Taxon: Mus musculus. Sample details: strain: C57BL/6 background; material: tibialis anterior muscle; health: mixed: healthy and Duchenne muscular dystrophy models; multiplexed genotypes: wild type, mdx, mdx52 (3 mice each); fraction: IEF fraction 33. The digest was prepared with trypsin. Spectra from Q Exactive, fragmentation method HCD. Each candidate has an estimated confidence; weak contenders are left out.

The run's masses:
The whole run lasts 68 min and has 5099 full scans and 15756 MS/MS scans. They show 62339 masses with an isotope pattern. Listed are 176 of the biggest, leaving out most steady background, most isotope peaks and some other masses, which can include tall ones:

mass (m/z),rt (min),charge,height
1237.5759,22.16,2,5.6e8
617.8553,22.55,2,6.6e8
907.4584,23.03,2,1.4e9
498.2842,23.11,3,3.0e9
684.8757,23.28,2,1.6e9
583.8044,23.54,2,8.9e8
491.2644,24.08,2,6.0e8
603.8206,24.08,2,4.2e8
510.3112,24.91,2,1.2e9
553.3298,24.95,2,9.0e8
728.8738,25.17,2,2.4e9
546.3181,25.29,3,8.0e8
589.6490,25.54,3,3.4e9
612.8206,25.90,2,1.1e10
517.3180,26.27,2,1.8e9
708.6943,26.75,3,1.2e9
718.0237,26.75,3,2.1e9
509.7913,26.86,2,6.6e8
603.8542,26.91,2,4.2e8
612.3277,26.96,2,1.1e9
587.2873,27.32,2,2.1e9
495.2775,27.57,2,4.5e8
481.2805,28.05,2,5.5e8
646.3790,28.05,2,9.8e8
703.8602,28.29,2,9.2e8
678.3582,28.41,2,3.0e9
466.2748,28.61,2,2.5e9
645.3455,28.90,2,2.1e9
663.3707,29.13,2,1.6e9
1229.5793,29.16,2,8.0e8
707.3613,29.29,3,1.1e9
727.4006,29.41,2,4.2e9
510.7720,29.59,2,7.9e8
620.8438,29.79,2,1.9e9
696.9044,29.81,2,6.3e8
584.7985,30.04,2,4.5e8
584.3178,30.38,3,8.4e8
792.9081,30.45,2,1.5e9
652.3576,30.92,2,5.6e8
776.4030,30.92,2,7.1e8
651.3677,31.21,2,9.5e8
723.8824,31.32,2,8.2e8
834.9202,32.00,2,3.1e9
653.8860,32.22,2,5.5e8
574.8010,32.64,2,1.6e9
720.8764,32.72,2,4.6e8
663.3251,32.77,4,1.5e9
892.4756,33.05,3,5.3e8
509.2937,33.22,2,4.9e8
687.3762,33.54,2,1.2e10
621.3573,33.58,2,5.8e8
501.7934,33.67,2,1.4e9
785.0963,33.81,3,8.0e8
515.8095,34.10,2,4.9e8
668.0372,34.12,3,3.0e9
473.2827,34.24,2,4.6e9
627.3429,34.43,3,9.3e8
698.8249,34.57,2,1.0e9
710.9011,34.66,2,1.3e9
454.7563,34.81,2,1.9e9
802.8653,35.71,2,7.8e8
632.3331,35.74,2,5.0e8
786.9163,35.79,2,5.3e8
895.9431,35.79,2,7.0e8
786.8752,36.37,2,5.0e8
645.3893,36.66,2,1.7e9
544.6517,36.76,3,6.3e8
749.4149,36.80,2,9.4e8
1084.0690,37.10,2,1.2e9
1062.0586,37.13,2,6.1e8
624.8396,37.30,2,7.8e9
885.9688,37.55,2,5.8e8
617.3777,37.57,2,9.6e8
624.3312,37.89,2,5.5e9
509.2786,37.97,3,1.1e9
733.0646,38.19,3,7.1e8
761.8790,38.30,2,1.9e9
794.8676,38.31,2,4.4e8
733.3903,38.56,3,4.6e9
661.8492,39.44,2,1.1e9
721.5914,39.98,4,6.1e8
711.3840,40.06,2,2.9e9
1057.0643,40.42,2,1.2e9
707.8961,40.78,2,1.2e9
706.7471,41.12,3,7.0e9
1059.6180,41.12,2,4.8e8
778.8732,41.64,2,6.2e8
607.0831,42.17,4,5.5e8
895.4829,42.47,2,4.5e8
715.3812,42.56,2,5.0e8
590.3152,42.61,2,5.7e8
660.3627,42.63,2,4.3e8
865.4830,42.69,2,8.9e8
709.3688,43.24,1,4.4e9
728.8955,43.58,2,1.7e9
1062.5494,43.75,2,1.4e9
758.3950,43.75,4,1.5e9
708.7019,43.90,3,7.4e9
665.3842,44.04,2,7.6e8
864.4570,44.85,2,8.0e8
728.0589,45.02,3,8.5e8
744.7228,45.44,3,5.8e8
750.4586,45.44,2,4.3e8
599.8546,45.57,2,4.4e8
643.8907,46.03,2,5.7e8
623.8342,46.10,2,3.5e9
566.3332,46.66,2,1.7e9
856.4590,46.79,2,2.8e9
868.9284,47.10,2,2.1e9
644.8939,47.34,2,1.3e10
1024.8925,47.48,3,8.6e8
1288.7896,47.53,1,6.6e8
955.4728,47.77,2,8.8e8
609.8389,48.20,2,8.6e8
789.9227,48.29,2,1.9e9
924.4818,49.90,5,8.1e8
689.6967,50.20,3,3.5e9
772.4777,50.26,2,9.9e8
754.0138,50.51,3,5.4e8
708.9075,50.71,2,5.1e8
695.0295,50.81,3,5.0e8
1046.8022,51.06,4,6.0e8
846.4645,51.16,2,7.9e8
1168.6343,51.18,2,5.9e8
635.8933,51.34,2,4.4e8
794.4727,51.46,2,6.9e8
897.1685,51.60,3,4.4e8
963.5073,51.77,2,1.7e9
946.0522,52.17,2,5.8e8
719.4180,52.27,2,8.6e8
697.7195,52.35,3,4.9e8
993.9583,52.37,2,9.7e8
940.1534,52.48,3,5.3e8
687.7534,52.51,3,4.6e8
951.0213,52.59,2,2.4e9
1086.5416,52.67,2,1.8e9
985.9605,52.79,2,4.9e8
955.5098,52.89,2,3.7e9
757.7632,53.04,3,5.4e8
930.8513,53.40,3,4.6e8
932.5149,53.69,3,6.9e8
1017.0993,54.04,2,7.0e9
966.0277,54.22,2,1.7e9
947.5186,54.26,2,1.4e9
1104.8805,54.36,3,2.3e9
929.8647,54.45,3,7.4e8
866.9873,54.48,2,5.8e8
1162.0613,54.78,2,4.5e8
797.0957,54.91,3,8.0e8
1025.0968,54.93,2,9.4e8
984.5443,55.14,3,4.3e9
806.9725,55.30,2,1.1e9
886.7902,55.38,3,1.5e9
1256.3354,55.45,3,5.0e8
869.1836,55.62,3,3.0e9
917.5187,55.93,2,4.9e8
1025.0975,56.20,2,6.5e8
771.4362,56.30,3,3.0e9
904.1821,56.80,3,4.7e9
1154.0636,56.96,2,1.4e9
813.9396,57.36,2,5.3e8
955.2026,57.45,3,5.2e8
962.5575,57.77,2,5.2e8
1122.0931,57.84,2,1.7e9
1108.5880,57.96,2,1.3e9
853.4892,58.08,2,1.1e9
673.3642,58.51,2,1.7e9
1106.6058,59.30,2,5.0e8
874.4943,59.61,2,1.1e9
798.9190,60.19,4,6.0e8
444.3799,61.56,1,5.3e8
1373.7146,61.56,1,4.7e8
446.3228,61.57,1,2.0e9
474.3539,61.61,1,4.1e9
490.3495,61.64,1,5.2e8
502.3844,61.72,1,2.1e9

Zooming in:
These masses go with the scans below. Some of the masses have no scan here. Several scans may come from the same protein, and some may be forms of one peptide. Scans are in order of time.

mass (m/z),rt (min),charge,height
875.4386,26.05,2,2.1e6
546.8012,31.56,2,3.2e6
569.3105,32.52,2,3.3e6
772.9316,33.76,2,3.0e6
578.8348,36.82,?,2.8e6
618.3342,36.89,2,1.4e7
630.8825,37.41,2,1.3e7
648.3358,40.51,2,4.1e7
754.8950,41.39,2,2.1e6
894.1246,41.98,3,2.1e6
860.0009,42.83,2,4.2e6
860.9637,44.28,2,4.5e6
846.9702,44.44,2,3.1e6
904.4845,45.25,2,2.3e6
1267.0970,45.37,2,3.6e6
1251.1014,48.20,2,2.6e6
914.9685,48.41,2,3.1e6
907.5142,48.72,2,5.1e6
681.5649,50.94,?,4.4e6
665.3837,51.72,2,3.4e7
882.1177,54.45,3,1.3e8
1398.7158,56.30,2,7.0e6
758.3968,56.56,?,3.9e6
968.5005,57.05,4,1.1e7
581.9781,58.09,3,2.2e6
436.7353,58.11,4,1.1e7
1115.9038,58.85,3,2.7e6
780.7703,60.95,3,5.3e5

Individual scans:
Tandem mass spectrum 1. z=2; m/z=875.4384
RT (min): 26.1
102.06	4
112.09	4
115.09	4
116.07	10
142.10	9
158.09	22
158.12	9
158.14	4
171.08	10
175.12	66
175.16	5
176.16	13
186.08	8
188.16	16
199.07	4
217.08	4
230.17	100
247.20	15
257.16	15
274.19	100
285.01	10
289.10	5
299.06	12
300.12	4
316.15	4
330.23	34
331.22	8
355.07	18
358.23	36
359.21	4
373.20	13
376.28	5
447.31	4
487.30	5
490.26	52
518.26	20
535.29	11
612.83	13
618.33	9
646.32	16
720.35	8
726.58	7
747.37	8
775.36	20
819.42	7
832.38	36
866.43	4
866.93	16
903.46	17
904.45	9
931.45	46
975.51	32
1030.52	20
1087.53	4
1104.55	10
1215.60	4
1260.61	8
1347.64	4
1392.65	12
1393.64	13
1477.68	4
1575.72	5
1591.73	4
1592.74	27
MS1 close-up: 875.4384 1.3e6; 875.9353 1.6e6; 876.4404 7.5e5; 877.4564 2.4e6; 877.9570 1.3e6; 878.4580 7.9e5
Matched peaks:
102.06	immonium E
112.09	immonium R-17
158.09	y1-17
175.12	y1
199.07	internal-ES-18
217.08	internal-ES
230.17	tag ion
257.16	y2-17
274.19	y2
289.10	internal-C(+57.02)Q
316.15	internal-SEV
330.23	a1
358.23	b1
490.26	y4
518.26	b2
618.33	a3
646.32	b3
720.35	y6
747.37	a4
775.36	b4
819.42	y7
832.38	b5
866.43	prec-18(2+)
866.93	prec-17(2+)
931.45	b6
975.51	y9
1030.52	b7
1087.53	y10-17
1104.55	y10
1215.60	y11-17
1260.61	b9
1347.64	b10
1392.65	y12
1393.64	y12 isotope
Candidates:
* (+229.16)-QC(+57.02)QEGVVTESEVR (confidence 99%)

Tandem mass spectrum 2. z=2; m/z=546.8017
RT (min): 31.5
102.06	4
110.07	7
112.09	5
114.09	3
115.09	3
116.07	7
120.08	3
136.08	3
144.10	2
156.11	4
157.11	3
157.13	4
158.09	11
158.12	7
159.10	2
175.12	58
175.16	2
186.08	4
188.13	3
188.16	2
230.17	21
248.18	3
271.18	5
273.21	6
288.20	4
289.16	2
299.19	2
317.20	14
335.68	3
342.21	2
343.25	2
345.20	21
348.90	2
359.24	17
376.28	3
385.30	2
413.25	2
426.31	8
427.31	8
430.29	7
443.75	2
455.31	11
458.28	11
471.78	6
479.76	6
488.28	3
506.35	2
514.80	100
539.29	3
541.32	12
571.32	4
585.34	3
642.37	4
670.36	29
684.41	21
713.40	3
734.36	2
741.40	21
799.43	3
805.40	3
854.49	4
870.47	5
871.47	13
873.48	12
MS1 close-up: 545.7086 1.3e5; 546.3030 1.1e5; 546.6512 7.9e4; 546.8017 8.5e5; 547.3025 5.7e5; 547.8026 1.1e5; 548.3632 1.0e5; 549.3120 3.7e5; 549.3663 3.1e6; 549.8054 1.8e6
Matched peaks:
102.06	immonium E
112.09	immonium R-17
157.11	y1-18
158.09	y1-17
175.12	y1
230.17	tag ion
271.18	y2-17
288.20	y2
317.20	a1
342.21	y3-17
345.20	b1
359.24	y3
430.29	a2
458.28	b2
488.28	y4
514.80	prec-64(2+)
541.32	b3-64
571.32	y5-64
670.36	b4-64
684.41	y6-64
734.36	b4
741.40	b5-64
805.40	b5
854.49	b6-64
Candidates:
* (+229.16)-DLM(+15.99)EAIR (confidence 95%)

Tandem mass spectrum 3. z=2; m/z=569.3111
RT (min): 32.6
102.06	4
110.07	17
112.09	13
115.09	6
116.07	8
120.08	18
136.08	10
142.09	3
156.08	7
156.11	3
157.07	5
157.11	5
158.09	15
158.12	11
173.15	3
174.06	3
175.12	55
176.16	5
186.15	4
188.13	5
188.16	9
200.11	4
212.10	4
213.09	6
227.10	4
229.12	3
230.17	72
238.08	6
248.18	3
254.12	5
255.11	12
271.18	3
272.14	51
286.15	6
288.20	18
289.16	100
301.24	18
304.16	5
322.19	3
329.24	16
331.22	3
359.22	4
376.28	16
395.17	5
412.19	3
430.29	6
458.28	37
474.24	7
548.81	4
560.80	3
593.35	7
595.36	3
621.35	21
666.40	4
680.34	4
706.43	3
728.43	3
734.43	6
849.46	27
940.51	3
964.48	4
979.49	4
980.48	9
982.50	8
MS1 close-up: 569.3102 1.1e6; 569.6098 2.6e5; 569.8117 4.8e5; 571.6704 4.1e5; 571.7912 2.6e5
Matched peaks:
102.06	immonium E
112.09	immonium R-17
136.08	immonium Y
157.11	y1-18
158.09	y1-17
175.12	y1
229.12	internal-LN(+0.98)
230.17	tag ion
272.14	y2-17
289.16	y2
301.24	a1
329.24	b1
430.29	a2
458.28	b2
560.80	prec-17(2+)
593.35	a3
621.35	b3
680.34	y5
706.43	a4
734.43	b4
849.46	b5
Candidates:
* (+229.16)-VEYLN(+0.98)NR (confidence 99%)

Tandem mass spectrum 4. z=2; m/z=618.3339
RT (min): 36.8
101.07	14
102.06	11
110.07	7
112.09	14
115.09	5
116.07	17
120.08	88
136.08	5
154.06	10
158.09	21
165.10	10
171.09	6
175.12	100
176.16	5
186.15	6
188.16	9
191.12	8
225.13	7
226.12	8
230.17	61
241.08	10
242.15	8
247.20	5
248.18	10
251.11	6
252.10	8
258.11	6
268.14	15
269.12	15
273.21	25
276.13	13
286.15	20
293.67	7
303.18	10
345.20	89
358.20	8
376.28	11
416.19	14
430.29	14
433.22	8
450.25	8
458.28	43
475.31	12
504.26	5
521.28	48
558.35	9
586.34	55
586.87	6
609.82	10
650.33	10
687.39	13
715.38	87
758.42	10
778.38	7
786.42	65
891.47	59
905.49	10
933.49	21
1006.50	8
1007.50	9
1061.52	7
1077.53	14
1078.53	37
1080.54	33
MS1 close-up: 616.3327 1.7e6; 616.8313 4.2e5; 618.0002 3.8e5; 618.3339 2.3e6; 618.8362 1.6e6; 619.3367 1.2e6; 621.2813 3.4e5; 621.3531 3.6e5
Matched peaks:
101.07	immonium Q
102.06	immonium E
112.09	immonium R-17
120.08	immonium F
158.09	y1-17
175.12	y1
230.17	tag ion
242.15	internal-LQ
258.11	internal-QE
276.13	internal-FQ
286.15	y2-17
303.18	y2
345.20	b1
430.29	a2
433.22	y3-17
450.25	y3
458.28	b2
504.26	y4-17
521.28	y4
558.35	a3
586.34	b3
609.82	prec-17(2+)
650.33	y5
687.39	a4
715.38	b4
758.42	a5
778.38	y6
786.42	b5
891.47	y7
905.49	a6
933.49	b6
Candidates:
* (+229.16)-DLQEAFQR (confidence 99%)

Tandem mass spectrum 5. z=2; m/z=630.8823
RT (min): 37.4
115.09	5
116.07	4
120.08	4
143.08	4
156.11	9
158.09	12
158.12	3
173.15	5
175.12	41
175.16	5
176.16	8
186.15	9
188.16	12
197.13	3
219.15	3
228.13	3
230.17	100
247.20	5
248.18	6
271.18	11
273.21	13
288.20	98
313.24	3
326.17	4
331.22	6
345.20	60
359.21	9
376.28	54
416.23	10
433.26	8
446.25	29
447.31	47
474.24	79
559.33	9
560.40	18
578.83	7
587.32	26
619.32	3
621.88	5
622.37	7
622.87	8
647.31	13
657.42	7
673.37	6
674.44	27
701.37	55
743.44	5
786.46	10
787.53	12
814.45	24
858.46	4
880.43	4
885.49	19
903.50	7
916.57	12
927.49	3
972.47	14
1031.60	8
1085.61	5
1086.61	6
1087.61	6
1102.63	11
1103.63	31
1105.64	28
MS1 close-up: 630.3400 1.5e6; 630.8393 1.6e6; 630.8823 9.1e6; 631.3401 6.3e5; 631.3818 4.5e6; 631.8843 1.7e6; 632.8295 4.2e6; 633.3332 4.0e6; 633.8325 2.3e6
Matched peaks:
228.13	internal-IN
230.17	tag ion
345.20	b1
376.28	y1
446.25	a2
447.31	y2
474.24	b2
559.33	a3
560.40	y3
587.32	b3
621.88	prec-18(2+)
622.37	prec-17(2+)
622.87	prec-17(2+) isotope
657.42	y4-17
673.37	a4
674.44	y4
701.37	b4
786.46	a5
787.53	y5
814.45	b5
885.49	b6
916.57	y6
Candidates:
* (+229.16)-DEINLAK(+229.16) (confidence 99%)

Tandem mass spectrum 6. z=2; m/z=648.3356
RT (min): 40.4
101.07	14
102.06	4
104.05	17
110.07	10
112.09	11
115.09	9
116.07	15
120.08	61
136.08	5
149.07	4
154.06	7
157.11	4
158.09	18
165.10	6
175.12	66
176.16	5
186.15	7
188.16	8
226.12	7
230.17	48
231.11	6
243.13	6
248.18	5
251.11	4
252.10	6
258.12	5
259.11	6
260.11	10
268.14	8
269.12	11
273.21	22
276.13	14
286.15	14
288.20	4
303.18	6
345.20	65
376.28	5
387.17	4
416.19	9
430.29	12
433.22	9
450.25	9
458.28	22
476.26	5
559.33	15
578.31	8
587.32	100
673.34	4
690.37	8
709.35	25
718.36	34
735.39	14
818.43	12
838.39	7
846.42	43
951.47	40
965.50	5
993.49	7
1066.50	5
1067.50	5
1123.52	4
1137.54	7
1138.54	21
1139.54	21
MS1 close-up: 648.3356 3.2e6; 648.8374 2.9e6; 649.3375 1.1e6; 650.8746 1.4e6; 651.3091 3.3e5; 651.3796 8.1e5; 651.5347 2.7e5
Matched peaks:
101.07	immonium Q
102.06	immonium E
104.05	immonium M
112.09	immonium R-17
120.08	immonium F
157.11	y1-18
158.09	y1-17
175.12	y1
230.17	tag ion
243.13	internal-LE
260.11	internal-MQ
276.13	internal-QF
286.15	y2-17
303.18	y2
345.20	b1
430.29	a2
433.22	y3-17
450.25	y3
458.28	b2
559.33	a3
578.31	y4
587.32	b3
690.37	a4
709.35	y5
718.36	b4
818.43	a5
838.39	y6
846.42	b5
951.47	y7
965.50	a6
993.49	b6
Candidates:
* (+229.16)-DLEMQFQR (confidence 99%)

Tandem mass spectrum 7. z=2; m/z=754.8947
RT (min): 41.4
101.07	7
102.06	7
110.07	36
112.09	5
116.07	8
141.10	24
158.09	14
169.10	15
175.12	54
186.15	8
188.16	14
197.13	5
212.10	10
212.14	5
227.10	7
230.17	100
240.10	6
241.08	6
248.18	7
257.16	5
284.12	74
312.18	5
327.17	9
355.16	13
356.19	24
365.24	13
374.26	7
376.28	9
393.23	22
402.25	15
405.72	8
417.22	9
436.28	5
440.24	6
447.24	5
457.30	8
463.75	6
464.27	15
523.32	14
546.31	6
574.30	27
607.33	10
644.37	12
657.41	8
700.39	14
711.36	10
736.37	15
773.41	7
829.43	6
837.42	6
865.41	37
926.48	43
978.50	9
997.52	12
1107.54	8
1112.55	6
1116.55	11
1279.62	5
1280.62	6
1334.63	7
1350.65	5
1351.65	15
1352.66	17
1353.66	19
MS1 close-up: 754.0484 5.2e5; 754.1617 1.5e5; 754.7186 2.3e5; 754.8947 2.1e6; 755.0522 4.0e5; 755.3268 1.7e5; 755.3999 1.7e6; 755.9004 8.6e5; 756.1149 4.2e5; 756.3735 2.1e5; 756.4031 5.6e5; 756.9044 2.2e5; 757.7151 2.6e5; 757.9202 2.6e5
Matched peaks:
101.07	immonium Q
102.06	immonium E
112.09	immonium R-17
158.09	y1-17
175.12	y1
230.17	tag ion
257.16	y2-17
365.24	a1
393.23	b1
402.25	y3
436.28	a2
464.27	b2
607.33	b3
644.37	y5
736.37	b4
773.41	y6
837.42	a5
865.41	b5
978.50	b6
1107.54	b7
1116.55	y9
Candidates:
* (+229.16)-YAE(+14.02)EELEQVR (confidence 85%)

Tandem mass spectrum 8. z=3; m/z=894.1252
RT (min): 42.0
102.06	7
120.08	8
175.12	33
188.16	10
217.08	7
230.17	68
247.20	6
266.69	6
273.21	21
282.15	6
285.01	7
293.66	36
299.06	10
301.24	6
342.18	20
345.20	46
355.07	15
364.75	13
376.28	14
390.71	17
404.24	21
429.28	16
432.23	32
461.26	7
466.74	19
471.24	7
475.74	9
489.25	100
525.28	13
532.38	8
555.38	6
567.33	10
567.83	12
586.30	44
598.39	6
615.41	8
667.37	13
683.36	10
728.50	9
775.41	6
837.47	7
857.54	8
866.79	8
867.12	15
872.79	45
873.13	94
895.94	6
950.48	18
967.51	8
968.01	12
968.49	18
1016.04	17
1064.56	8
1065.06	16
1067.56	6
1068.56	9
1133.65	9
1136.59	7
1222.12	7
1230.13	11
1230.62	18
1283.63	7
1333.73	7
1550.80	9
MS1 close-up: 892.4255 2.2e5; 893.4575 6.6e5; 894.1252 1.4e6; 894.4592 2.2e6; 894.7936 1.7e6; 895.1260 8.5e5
Matched peaks:
102.06	immonium E
120.08	immonium F
175.12	y1
230.17	tag ion
266.69	y2(2+)
282.15	internal-PPS
345.20	b1
404.24	a2
432.23	b2
461.26	a3
471.24	b3-18
489.25	b3
532.38	y2
586.30	b4
615.41	y3-64
683.36	b5
728.50	y4-64
857.54	y5-64
872.79	prec-64(3+)
873.13	prec-64(3+) isotope
950.48	b8-18
968.49	b8
1067.56	b9
1133.65	y7-64
1136.59	b10-18
1283.63	b11
1333.73	y9-64
Candidates:
* (+229.16)-DSGPPPSTVSEAEFEEIM(+15.99)K(+229.16)R (confidence 99%)

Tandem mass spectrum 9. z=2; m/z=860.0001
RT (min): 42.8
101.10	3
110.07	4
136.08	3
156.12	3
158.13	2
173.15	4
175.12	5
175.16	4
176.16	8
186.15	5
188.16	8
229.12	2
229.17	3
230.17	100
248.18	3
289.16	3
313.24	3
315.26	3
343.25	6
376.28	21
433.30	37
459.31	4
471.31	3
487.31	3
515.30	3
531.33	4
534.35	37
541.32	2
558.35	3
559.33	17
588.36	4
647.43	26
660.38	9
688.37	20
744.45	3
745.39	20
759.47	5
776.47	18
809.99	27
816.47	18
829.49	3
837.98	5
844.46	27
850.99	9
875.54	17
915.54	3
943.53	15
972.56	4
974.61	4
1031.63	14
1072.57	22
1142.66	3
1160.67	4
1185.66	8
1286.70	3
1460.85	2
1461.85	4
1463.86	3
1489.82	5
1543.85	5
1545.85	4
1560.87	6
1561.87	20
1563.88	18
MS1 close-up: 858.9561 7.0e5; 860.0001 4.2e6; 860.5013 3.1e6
Matched peaks:
229.12	internal-VE
230.17	tag ion
376.28	y1
433.30	y2
531.33	a2
534.35	y3
541.32	b2-18
559.33	b2
647.43	y4
660.38	a3
688.37	b3
745.39	b4
776.47	y5
816.47	a5
844.46	b5
850.99	prec-18(2+)
875.54	y6
915.54	a6
943.53	b6
974.61	y7
1031.63	y8
1072.57	b7
1142.66	y9-18
1160.67	y9
1185.66	b8
1286.70	b9
Candidates:
* (+229.16)-TK(+100.02)EGVVEITGK(+229.16) (confidence 90%)

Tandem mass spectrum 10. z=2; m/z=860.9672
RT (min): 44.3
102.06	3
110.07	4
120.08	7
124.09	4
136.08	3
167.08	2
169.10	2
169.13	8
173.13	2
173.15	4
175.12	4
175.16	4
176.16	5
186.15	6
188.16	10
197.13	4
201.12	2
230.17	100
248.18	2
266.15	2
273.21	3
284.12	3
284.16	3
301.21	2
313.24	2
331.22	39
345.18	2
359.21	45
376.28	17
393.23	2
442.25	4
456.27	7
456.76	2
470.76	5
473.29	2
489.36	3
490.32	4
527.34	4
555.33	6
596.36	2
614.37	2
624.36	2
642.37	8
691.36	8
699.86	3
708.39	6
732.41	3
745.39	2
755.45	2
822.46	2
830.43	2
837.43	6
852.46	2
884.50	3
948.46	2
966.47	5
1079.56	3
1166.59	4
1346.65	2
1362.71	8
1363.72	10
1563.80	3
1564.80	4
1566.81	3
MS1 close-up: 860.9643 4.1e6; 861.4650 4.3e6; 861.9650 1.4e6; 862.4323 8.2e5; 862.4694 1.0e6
Matched peaks:
102.06	immonium E
169.13	internal-PV-28
173.13	internal-SL-28
197.13	internal-PV
201.12	internal-SL
230.17	tag ion
266.15	internal-PVS-18
284.16	internal-PVS
331.22	a1
359.21	b1
376.28	y1
456.27	b2
473.29	y2-17
490.32	y2
527.34	a3
555.33	b3
614.37	a4
624.36	b4-18
642.37	b4
691.36	y3-17
708.39	y3
755.45	b5
837.43	y4
884.50	b6
948.46	y5-18
966.47	y5
1079.56	y6
1166.59	y7
1362.71	y9
1363.72	y9 isotope
Candidates:
* (+229.16)-EPVSLEEW(+31.99)NK(+229.16) (confidence 90%)

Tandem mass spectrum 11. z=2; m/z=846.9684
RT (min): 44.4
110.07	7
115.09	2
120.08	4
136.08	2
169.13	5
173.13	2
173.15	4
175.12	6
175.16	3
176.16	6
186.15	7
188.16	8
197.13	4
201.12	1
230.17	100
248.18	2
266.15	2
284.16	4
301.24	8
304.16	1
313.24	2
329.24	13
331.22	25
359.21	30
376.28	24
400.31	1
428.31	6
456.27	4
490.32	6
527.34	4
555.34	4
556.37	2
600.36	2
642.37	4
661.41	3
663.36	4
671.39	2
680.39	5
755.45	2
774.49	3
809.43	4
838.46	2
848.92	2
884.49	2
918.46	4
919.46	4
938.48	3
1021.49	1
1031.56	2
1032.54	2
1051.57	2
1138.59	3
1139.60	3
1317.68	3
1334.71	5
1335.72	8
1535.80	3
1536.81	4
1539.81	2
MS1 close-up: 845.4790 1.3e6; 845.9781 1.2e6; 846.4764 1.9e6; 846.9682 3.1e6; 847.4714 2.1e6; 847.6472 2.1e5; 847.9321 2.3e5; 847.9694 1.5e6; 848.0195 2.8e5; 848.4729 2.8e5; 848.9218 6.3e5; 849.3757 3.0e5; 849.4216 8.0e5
Against scan 10, this peptide measures about 28.00 Da lighter. Recurring here: scan 10's b1, b2, b3, b4, b5, b6, y1 and y2. Moved by the same mass: that scan's y3 to 680.39, y4 to 809.43, y5 to 938.48, y6 to 1051.57, y7 to 1138.59.
Matched peaks:
230.17	tag ion
266.15	internal-PVS-18
284.16	internal-PVS
331.22	a1
359.21	b1
376.28	y1
456.27	b2
490.32	y2
527.34	a3
555.34	b3
642.37	b4
663.36	y3-17
680.39	y3
755.45	b5
809.43	y4
884.49	b6
938.48	y5
1051.57	y6
1138.59	y7
1139.60	y7 isotope
1334.71	y9
Candidates:
* (+229.16)-EPVSLEEW(+3.99)NK(+229.16) (confidence 90%)

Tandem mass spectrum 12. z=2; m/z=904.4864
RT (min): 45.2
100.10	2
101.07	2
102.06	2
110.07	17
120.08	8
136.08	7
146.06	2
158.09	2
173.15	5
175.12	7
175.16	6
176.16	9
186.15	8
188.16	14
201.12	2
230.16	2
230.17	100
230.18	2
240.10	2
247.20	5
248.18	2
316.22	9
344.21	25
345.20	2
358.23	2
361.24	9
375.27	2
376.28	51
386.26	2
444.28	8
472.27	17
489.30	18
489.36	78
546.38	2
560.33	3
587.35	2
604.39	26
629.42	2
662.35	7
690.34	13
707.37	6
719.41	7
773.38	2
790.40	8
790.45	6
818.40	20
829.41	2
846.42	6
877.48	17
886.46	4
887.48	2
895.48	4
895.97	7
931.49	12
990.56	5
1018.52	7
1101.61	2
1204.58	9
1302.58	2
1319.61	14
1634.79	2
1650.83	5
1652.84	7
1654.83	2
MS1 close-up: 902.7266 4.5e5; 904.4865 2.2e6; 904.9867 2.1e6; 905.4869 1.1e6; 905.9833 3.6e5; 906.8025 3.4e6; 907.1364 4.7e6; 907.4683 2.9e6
Matched peaks:
101.07	immonium Q
201.12	internal-LS
230.17	tag ion
316.22	a1
344.21	b1
376.28	y1
444.28	a2
472.27	b2
489.36	y2
604.39	y3
662.35	a3
690.34	b3
719.41	y4
790.40	a4
790.45	y5
818.40	b4
877.48	y6
895.48	prec-18(2+)
895.97	prec-17(2+)
931.49	b5
990.56	y7
1018.52	b6
1101.61	y8-17
1204.58	b8
1302.58	b9-17
1319.61	b9
Candidates:
* (+229.16)-NQW(+31.99)QLSADDLK(+229.16) (confidence 90%)

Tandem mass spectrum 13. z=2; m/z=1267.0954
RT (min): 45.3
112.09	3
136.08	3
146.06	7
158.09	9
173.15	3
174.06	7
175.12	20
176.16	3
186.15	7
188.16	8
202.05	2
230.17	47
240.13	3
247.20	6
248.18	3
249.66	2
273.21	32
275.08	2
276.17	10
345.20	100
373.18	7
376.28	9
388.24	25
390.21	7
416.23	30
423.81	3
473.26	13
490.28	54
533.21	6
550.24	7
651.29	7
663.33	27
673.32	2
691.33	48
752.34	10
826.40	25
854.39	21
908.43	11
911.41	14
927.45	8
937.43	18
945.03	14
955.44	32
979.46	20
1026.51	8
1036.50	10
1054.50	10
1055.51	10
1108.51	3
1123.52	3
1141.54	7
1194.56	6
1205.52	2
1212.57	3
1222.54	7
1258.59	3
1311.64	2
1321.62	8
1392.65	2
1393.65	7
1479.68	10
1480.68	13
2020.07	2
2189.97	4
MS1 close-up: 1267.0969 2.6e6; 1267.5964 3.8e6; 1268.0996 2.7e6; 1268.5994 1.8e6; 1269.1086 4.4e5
Matched peaks:
112.09	immonium R-17
136.08	immonium Y
158.09	y1-17
175.12	y1
230.17	tag ion
275.08	internal-C(+57.02)N
276.17	y2
345.20	b1
373.18	y3-17
388.24	a2
390.21	y3
416.23	b2
473.26	b3
533.21	y4-17
550.24	y4
651.29	y5
663.33	a4
673.32	b4-18
691.33	b4
752.34	y6
826.40	a5
854.39	b5
908.43	y8
927.45	a6
937.43	b6-18
955.44	b6
979.46	y9
1026.51	a7
1036.50	b7-18
1054.50	b7
1055.51	b7 isotope
1108.51	y10
1123.52	b8-18
1141.54	b8
1194.56	b9-18
1205.52	y11-17
1212.57	b9
1222.54	y11
1258.59	prec-17(2+)
1311.64	b10
1321.62	y12
1392.65	y13
1479.68	y14
1480.68	y14 isotope
Candidates:
* (+229.16)-DAGW(+31.99)YTVSAVNEAGVTTC(+57.02)NTR (confidence 90%)

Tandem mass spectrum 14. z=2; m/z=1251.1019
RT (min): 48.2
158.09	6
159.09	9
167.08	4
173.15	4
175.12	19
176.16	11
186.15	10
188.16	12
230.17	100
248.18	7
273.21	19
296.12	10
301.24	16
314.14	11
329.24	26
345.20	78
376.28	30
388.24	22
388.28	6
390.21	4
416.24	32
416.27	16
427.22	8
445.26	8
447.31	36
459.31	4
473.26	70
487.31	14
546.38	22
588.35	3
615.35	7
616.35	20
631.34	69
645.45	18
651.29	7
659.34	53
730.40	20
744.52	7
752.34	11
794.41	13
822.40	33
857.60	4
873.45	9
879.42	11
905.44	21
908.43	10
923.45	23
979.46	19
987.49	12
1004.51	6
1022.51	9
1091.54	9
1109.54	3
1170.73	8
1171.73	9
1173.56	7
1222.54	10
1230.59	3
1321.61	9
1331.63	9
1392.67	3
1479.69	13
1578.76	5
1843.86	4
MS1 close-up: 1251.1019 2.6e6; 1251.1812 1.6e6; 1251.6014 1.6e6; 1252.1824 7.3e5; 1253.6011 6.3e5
Relative to scan 13, the neutral mass is about 31.99 Da lighter. Shared peaks include scan 13's y5, y6, y8, y9, y11, y12, y13 and y14. Shifted by that mass: that scan's b4 to 659.34, b5 to 822.40, b6 to 923.45, b7 to 1022.51, b8 to 1109.54.
Matched peaks:
158.09	y1-17
159.09	immonium W
175.12	y1
230.17	tag ion
345.20	b1
388.24	a2
390.21	y3
416.24	b2
445.26	a3
473.26	b3
631.34	a4
651.29	y5
659.34	b4
752.34	y6
794.41	a5
822.40	b5
905.44	b6-18
908.43	y8
923.45	b6
979.46	y9
1004.51	b7-18
1022.51	b7
1091.54	b8-18
1109.54	b8
1222.54	y11
1321.61	y12
1392.67	y13
1479.69	y14
1578.76	y15
Candidates:
* (+229.16)-DAGWYTVSAVNEAGVTTC(+57.02)NTR (confidence 99%)

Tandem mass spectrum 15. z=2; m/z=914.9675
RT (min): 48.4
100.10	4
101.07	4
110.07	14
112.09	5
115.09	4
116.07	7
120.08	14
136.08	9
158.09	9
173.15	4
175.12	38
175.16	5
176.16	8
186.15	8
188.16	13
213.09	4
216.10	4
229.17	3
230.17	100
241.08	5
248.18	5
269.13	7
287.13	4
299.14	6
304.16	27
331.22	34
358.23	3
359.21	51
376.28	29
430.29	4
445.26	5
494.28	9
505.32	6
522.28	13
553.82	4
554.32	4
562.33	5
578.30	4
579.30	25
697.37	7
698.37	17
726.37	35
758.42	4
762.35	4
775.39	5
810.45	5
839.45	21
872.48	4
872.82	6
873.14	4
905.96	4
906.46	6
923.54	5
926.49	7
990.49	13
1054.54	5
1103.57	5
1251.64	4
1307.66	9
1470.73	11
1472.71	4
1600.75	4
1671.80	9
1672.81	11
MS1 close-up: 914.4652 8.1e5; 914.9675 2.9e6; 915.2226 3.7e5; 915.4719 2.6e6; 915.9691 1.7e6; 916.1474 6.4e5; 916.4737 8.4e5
Matched peaks:
101.07	immonium Q
112.09	immonium R-17
120.08	immonium F
136.08	immonium Y
158.09	y1-17
175.12	y1
216.10	internal-SQ
230.17	tag ion
287.13	y2-17
304.16	y2
331.22	a1
359.21	b1
494.28	a2
522.28	b2
579.30	b3
698.37	a4
726.37	b4
775.39	y6
839.45	b5
905.96	prec-18(2+)
906.46	prec-17(2+)
926.49	b6
990.49	y8
1054.54	b7
1103.57	y9
1251.64	b9-17
1307.66	y11
1470.73	y12
Candidates:
* (+229.16)-EYGFISQTLQEER (confidence 99%)

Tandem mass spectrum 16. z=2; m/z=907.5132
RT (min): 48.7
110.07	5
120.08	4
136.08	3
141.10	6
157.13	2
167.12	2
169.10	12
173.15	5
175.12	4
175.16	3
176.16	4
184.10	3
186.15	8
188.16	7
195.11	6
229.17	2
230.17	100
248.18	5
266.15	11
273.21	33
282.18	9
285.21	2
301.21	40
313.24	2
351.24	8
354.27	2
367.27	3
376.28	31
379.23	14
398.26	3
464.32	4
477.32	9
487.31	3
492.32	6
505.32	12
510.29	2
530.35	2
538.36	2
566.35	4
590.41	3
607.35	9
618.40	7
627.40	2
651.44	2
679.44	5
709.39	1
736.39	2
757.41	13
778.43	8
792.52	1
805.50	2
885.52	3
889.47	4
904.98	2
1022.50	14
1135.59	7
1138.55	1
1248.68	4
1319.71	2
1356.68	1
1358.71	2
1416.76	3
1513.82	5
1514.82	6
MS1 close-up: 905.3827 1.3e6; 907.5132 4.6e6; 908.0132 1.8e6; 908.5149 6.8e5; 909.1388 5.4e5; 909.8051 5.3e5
Matched peaks:
141.10	internal-PA-28
167.12	internal-PP-28
169.10	internal-PA
195.11	internal-PP
230.17	tag ion
266.15	internal-PPA
273.21	a1
282.18	internal-PAL
301.21	b1
376.28	y1
379.23	internal-PPAL
398.26	b2
487.31	y2-18
492.32	internal-PPALI
505.32	y2
510.29	internal-PALID
538.36	a4
566.35	b4
607.35	internal-PPALID
618.40	y3
651.44	a5
679.44	b5
757.41	y11(2+)
778.43	y4
792.52	b6
889.47	y5-18
1022.50	y6
1135.59	y7
1248.68	y8
1319.71	y9
1416.76	y10
1513.82	y11
1514.82	y11 isotope
Candidates:
* (+229.16)-APPALIDEC(+57.02)IEK(+229.16) (confidence 99%)

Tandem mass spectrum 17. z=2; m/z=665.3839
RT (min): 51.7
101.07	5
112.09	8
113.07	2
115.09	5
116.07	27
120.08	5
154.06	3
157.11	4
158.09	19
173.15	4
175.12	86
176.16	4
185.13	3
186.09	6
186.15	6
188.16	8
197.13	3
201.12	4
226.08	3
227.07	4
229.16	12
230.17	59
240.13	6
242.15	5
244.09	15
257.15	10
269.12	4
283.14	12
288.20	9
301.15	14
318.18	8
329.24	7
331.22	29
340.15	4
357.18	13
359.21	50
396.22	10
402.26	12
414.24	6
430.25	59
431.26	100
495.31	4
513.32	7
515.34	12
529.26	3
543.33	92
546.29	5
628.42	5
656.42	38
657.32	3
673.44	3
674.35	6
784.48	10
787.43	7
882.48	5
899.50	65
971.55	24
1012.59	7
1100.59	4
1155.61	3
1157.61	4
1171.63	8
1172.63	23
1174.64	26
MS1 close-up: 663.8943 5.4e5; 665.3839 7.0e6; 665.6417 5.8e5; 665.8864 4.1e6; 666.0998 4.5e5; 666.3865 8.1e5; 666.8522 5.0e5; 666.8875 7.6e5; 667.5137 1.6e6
Matched peaks:
101.07	immonium Q
112.09	immonium R-17
157.11	y1-18
158.09	y1-17
175.12	y1
185.13	internal-AL
229.16	internal-LE(+14.02)-28
230.17	tag ion
242.15	internal-IQ
244.09	internal-QD
257.15	internal-LE(+14.02)
301.15	y2-17
318.18	y2
331.22	a1
357.18	internal-IQD
359.21	b1
402.26	a2
414.24	y3-17
430.25	b2
431.26	y3
515.34	a3
529.26	y4-17
543.33	b3
546.29	y4
628.42	a4
656.42	b4
657.32	y5-17
674.35	y5
784.48	b5
787.43	y6
882.48	b6-17
899.50	b6
971.55	y8
1012.59	b7
Candidates:
* (+229.16)-EALIQDLE(+14.02)R (confidence 90%)

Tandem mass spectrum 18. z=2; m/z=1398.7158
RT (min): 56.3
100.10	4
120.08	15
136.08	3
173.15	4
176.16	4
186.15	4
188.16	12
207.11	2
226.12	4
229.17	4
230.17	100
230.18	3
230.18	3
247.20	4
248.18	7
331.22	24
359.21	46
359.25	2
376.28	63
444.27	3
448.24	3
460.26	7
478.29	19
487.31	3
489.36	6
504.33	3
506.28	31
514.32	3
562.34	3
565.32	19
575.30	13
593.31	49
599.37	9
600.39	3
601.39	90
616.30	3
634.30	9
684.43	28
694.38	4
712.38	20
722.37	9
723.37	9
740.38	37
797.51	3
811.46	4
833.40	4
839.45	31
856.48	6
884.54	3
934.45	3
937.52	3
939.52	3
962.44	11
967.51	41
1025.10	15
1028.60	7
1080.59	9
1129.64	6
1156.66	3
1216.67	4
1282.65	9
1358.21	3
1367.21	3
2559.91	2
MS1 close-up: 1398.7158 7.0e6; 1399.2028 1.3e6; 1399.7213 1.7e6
Matched peaks:
120.08	immonium F
136.08	immonium Y
226.12	internal-PQ
230.17	tag ion
331.22	a1
359.21	b1
359.25	y1-17
376.28	y1
478.29	a2
487.31	y2-17
504.33	y2
506.28	b2
565.32	a3
575.30	b3-18
593.31	b3
601.39	y3
684.43	y4-64
712.38	a4
722.37	y11(2+)
740.38	b4
797.51	y5-64
811.46	a5
839.45	b5
884.54	y6-64
939.52	a6
967.51	b6
1028.60	y8-64
1080.59	b7
1129.64	y9-64
1216.67	y10-64
1282.65	b9
Candidates:
* (+229.16)-EFSFVQLSDAYSTGSSLM(+15.99)PQK(+229.16) (confidence 99%)

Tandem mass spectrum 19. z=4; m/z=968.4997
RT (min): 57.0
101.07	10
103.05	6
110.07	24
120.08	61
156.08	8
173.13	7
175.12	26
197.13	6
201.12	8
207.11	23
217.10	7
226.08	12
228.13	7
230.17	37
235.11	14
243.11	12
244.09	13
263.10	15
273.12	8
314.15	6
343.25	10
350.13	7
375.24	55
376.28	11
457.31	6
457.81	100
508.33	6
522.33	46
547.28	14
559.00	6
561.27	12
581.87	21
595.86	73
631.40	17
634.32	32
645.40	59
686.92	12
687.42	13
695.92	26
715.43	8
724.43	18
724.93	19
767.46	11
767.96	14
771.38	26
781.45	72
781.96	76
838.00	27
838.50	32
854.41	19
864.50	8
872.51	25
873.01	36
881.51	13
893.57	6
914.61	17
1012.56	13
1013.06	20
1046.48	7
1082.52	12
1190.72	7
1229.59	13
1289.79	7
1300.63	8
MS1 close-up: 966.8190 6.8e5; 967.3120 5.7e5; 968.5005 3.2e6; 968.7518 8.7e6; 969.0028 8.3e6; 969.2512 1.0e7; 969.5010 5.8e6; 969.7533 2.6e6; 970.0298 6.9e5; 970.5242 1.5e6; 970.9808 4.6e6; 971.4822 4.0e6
Matched peaks:
101.07	immonium Q
110.07	immonium H
120.08	immonium F
173.13	internal-VT-28
175.12	y1
201.12	internal-VT
207.11	internal-SF-28
217.10	internal-SF-18
228.13	internal-NL
230.17	tag ion
235.11	internal-SF
243.11	internal-NQ
244.09	internal-DQ
263.10	internal-FD
273.12	internal-TGN
314.15	internal-NQA
343.25	b1
350.13	internal-SFD
375.24	y3
457.81	b4(2+)
522.33	b5(2+)
547.28	y5
595.86	b6(2+)
634.32	y6
645.40	b7(2+)
686.92	b8-18(2+)
687.42	b8-18(2+) isotope
695.92	b8(2+)
715.43	b9-18(2+)
724.43	b9(2+)
724.93	b9(2+) isotope
771.38	y7
781.45	b10(2+)
781.96	b10(2+) isotope
838.00	b11(2+)
838.50	b11(2+) isotope
854.41	y8-64
872.51	b12-18(2+)
873.01	b12-17(2+)
881.51	b12(2+)
914.61	b4
1012.56	b14(2+)
1013.06	b14(2+) isotope
1046.48	y18-18(2+)
1082.52	y10-64
1190.72	b6
1229.59	y11-64
1289.79	b7
1300.63	y12-64
Candidates:
* (+229.16)-IK(+229.16)VDEFVTGNLSFDQINQAFDLM(+15.99)HSGDSIR (confidence 99%)

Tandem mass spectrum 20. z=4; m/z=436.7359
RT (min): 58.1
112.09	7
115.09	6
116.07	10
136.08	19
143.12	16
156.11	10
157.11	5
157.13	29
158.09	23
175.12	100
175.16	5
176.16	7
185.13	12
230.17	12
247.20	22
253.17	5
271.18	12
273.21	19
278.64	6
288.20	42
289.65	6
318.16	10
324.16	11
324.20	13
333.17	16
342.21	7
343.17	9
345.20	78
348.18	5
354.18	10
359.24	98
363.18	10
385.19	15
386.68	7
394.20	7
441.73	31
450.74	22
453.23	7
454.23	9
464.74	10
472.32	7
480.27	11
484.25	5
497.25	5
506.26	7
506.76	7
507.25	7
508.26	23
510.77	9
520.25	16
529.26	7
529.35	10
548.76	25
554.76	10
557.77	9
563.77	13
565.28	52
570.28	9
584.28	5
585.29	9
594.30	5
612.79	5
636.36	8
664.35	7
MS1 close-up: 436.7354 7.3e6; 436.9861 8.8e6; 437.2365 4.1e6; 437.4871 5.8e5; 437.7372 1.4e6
Matched peaks:
112.09	immonium R-17
136.08	immonium Y
157.11	y1-18
157.13	internal-IA-28
158.09	y1-17
175.12	y1
185.13	internal-IA
230.17	tag ion
271.18	y2-17
288.20	y2
342.21	y3-17
345.20	b1
359.24	y3
472.32	y4
480.27	a2
484.25	y9(2+)
508.26	b2
529.35	y5
565.28	b3
636.36	a4
664.35	b4
Candidates:
* (+229.16)-DYGVLLESAGIALR plus a calcium ion in place of two protons (+37.947 Da), site not determined (confidence 90%)

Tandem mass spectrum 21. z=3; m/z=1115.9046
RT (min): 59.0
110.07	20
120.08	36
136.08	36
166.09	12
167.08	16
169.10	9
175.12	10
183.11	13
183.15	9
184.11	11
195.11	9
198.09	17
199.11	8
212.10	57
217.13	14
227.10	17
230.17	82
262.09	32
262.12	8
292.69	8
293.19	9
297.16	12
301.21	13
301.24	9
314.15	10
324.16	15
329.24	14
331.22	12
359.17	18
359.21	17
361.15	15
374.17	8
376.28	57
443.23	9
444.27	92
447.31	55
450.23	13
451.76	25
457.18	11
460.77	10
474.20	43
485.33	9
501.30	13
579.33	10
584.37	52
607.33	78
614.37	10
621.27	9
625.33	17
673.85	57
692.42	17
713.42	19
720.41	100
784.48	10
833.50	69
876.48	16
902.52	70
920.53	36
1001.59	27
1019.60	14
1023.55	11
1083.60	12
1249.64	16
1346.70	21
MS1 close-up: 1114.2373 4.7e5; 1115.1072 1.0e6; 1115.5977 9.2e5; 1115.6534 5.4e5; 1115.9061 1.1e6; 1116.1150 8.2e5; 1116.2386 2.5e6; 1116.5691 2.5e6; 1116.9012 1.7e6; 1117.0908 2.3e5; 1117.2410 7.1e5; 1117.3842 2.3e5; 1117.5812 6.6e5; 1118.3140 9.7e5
Matched peaks:
110.07	immonium H
120.08	immonium F
136.08	immonium Y
184.11	internal-PN-28
195.11	internal-PP
199.11	internal-PE-28
212.10	internal-PN
227.10	internal-PE
230.17	tag ion
262.09	internal-M(+15.99)N
262.12	internal-NF
292.69	y3(2+)
301.24	a1
324.16	internal-PPE
329.24	b1
359.17	internal-PNF
361.15	internal-VM(+15.99)N
374.17	internal-PEF
376.28	y1
444.27	b2
447.31	y2
474.20	internal-PNFD
579.33	a3
584.37	y3
607.33	b3
621.27	internal-PNFDF
625.33	y8(2+)
673.85	y9(2+)
692.42	a4
713.42	y4
720.41	b4
833.50	b5
876.48	y5
902.52	b6-18
920.53	b6
1001.59	b7-18
1019.60	b7
1023.55	y6
1249.64	y8
1346.70	y9
Candidates:
* (+229.16)-VDYILSVM(+15.99)NVPNFDFPPEFYEHAK(+229.16) (confidence 99%)

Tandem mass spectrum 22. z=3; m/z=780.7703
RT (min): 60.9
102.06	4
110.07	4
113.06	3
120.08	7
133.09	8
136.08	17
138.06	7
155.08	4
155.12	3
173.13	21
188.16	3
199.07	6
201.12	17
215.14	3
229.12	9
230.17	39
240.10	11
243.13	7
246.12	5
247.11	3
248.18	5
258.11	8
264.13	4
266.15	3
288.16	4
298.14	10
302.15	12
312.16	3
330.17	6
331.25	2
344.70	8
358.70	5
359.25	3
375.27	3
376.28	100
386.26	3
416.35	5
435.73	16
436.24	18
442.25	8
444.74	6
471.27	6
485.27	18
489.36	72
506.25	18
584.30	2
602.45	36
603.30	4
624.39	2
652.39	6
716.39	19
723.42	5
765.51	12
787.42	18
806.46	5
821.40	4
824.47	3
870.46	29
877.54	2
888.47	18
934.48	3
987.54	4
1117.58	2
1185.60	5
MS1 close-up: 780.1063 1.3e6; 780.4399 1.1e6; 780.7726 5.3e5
Matched peaks:
102.06	immonium E
136.08	immonium Y
173.13	internal-TV-28
201.12	internal-TV
215.14	internal-LE-28
229.12	internal-VE
230.17	tag ion
240.10	internal-EQ-18
243.13	internal-LE
258.11	internal-EQ
312.16	internal-TVE-18
330.17	internal-TVE
359.25	y1-17
376.28	y1
442.25	b2-64
489.36	y2
506.25	b2
602.45	y3
603.30	b3
652.39	b4-64
716.39	b4
723.42	b5-64
765.51	y4
787.42	b5
824.47	b6-64
870.46	b6-18
888.47	b6
987.54	b7
1185.60	b9-18
Candidates:
* (+229.16)-M(+15.99)EPLATVESLEQYLLK(+229.16) as its M+2 isotope (confidence 60%)
* (+229.16)-M(+15.99)EPLATVESLEQ(+0.98)YLLK(+229.16) as its M+1 isotope (confidence 30%)
The extra dalton could be deamidation or an isotope peak.

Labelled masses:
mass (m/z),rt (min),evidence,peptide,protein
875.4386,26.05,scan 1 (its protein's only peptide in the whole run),(+229.16)-QC(+57.02)QEGVVTESEVR,Bmper (rests on one peptide)
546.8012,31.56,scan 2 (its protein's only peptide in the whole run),(+229.16)-DLM(+15.99)EAIR,Mien1 (rests on one peptide)
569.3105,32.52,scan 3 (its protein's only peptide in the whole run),(+229.16)-VEYLN(+0.98)NR,Plg (rests on one peptide)
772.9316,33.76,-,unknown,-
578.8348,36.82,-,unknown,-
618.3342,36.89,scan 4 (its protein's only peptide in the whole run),(+229.16)-DLQEAFQR,Chmp7 (rests on one peptide)
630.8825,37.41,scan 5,(+229.16)-DEINLAK(+229.16),Stim1
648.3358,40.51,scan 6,(+229.16)-DLEMQFQR,Cpt1b
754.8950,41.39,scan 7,(+229.16)-YAE(+14.02)EELEQVR,Stim1
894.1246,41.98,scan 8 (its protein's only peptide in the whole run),(+229.16)-DSGPPPSTVSEAEFEEIM(+15.99)K(+229.16)R,Cpsf7 (rests on one peptide)
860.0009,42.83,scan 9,(+229.16)-TK(+100.02)EGVVEITGK(+229.16),Hspb1
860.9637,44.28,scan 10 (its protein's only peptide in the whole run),(+229.16)-EPVSLEEW(+31.99)NK(+229.16),Tbc1d15 (rests on one peptide)
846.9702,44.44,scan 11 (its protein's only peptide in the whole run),(+229.16)-EPVSLEEW(+3.99)NK(+229.16),Tbc1d15 (rests on one peptide)
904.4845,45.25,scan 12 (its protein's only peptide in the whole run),(+229.16)-NQW(+31.99)QLSADDLK(+229.16),Cnp (rests on one peptide)
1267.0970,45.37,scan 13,(+229.16)-DAGW(+31.99)YTVSAVNEAGVTTC(+57.02)NTR,Myot
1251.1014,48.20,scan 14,(+229.16)-DAGWYTVSAVNEAGVTTC(+57.02)NTR,Myot
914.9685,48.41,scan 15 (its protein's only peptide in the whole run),(+229.16)-EYGFISQTLQEER,Tmcc3 (rests on one peptide)
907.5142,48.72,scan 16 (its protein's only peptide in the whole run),(+229.16)-APPALIDEC(+57.02)IEK(+229.16),Tbc1d1 (rests on one peptide)
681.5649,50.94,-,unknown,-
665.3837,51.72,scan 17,(+229.16)-EALIQDLE(+14.02)R,Myot
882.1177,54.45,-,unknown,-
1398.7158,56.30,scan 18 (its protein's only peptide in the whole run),(+229.16)-EFSFVQLSDAYSTGSSLM(+15.99)PQK(+229.16),Asl (rests on one peptide)
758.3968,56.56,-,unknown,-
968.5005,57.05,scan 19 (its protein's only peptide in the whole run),(+229.16)-IK(+229.16)VDEFVTGNLSFDQINQAFDLM(+15.99)HSGDSIR,Adh5 (rests on one peptide)
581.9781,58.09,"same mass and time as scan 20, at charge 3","(+229.16)-DYGVLLESAGIALR, carrying a calcium ion in place of two protons (+37.947 Da) at an undetermined site",Prdx3
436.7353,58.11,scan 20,"(+229.16)-DYGVLLESAGIALR and a calcium ion in place of two protons (+37.947 Da), position not fixed by the fragments",Prdx3
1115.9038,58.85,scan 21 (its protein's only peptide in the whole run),(+229.16)-VDYILSVM(+15.99)NVPNFDFPPEFYEHAK(+229.16),Gnas (rests on one peptide)
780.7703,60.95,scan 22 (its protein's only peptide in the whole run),(+229.16)-M(+15.99)EPLATVESLEQYLLK(+229.16) as its M+2 isotope (uncertain),Hectd1 (rests on one peptide)

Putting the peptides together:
- Scans 5 and 7: 2 peptides of Stromal interaction molecule 1 (Stim1, P70302). These scans cover residues 288-294 and 316-325 of its 685 residues.
- Scans 13, 14 and 17: 2 peptides of Myotilin (Myot, Q9JIF9). These scans cover residues 154-162 and 415-435 of its 496 residues.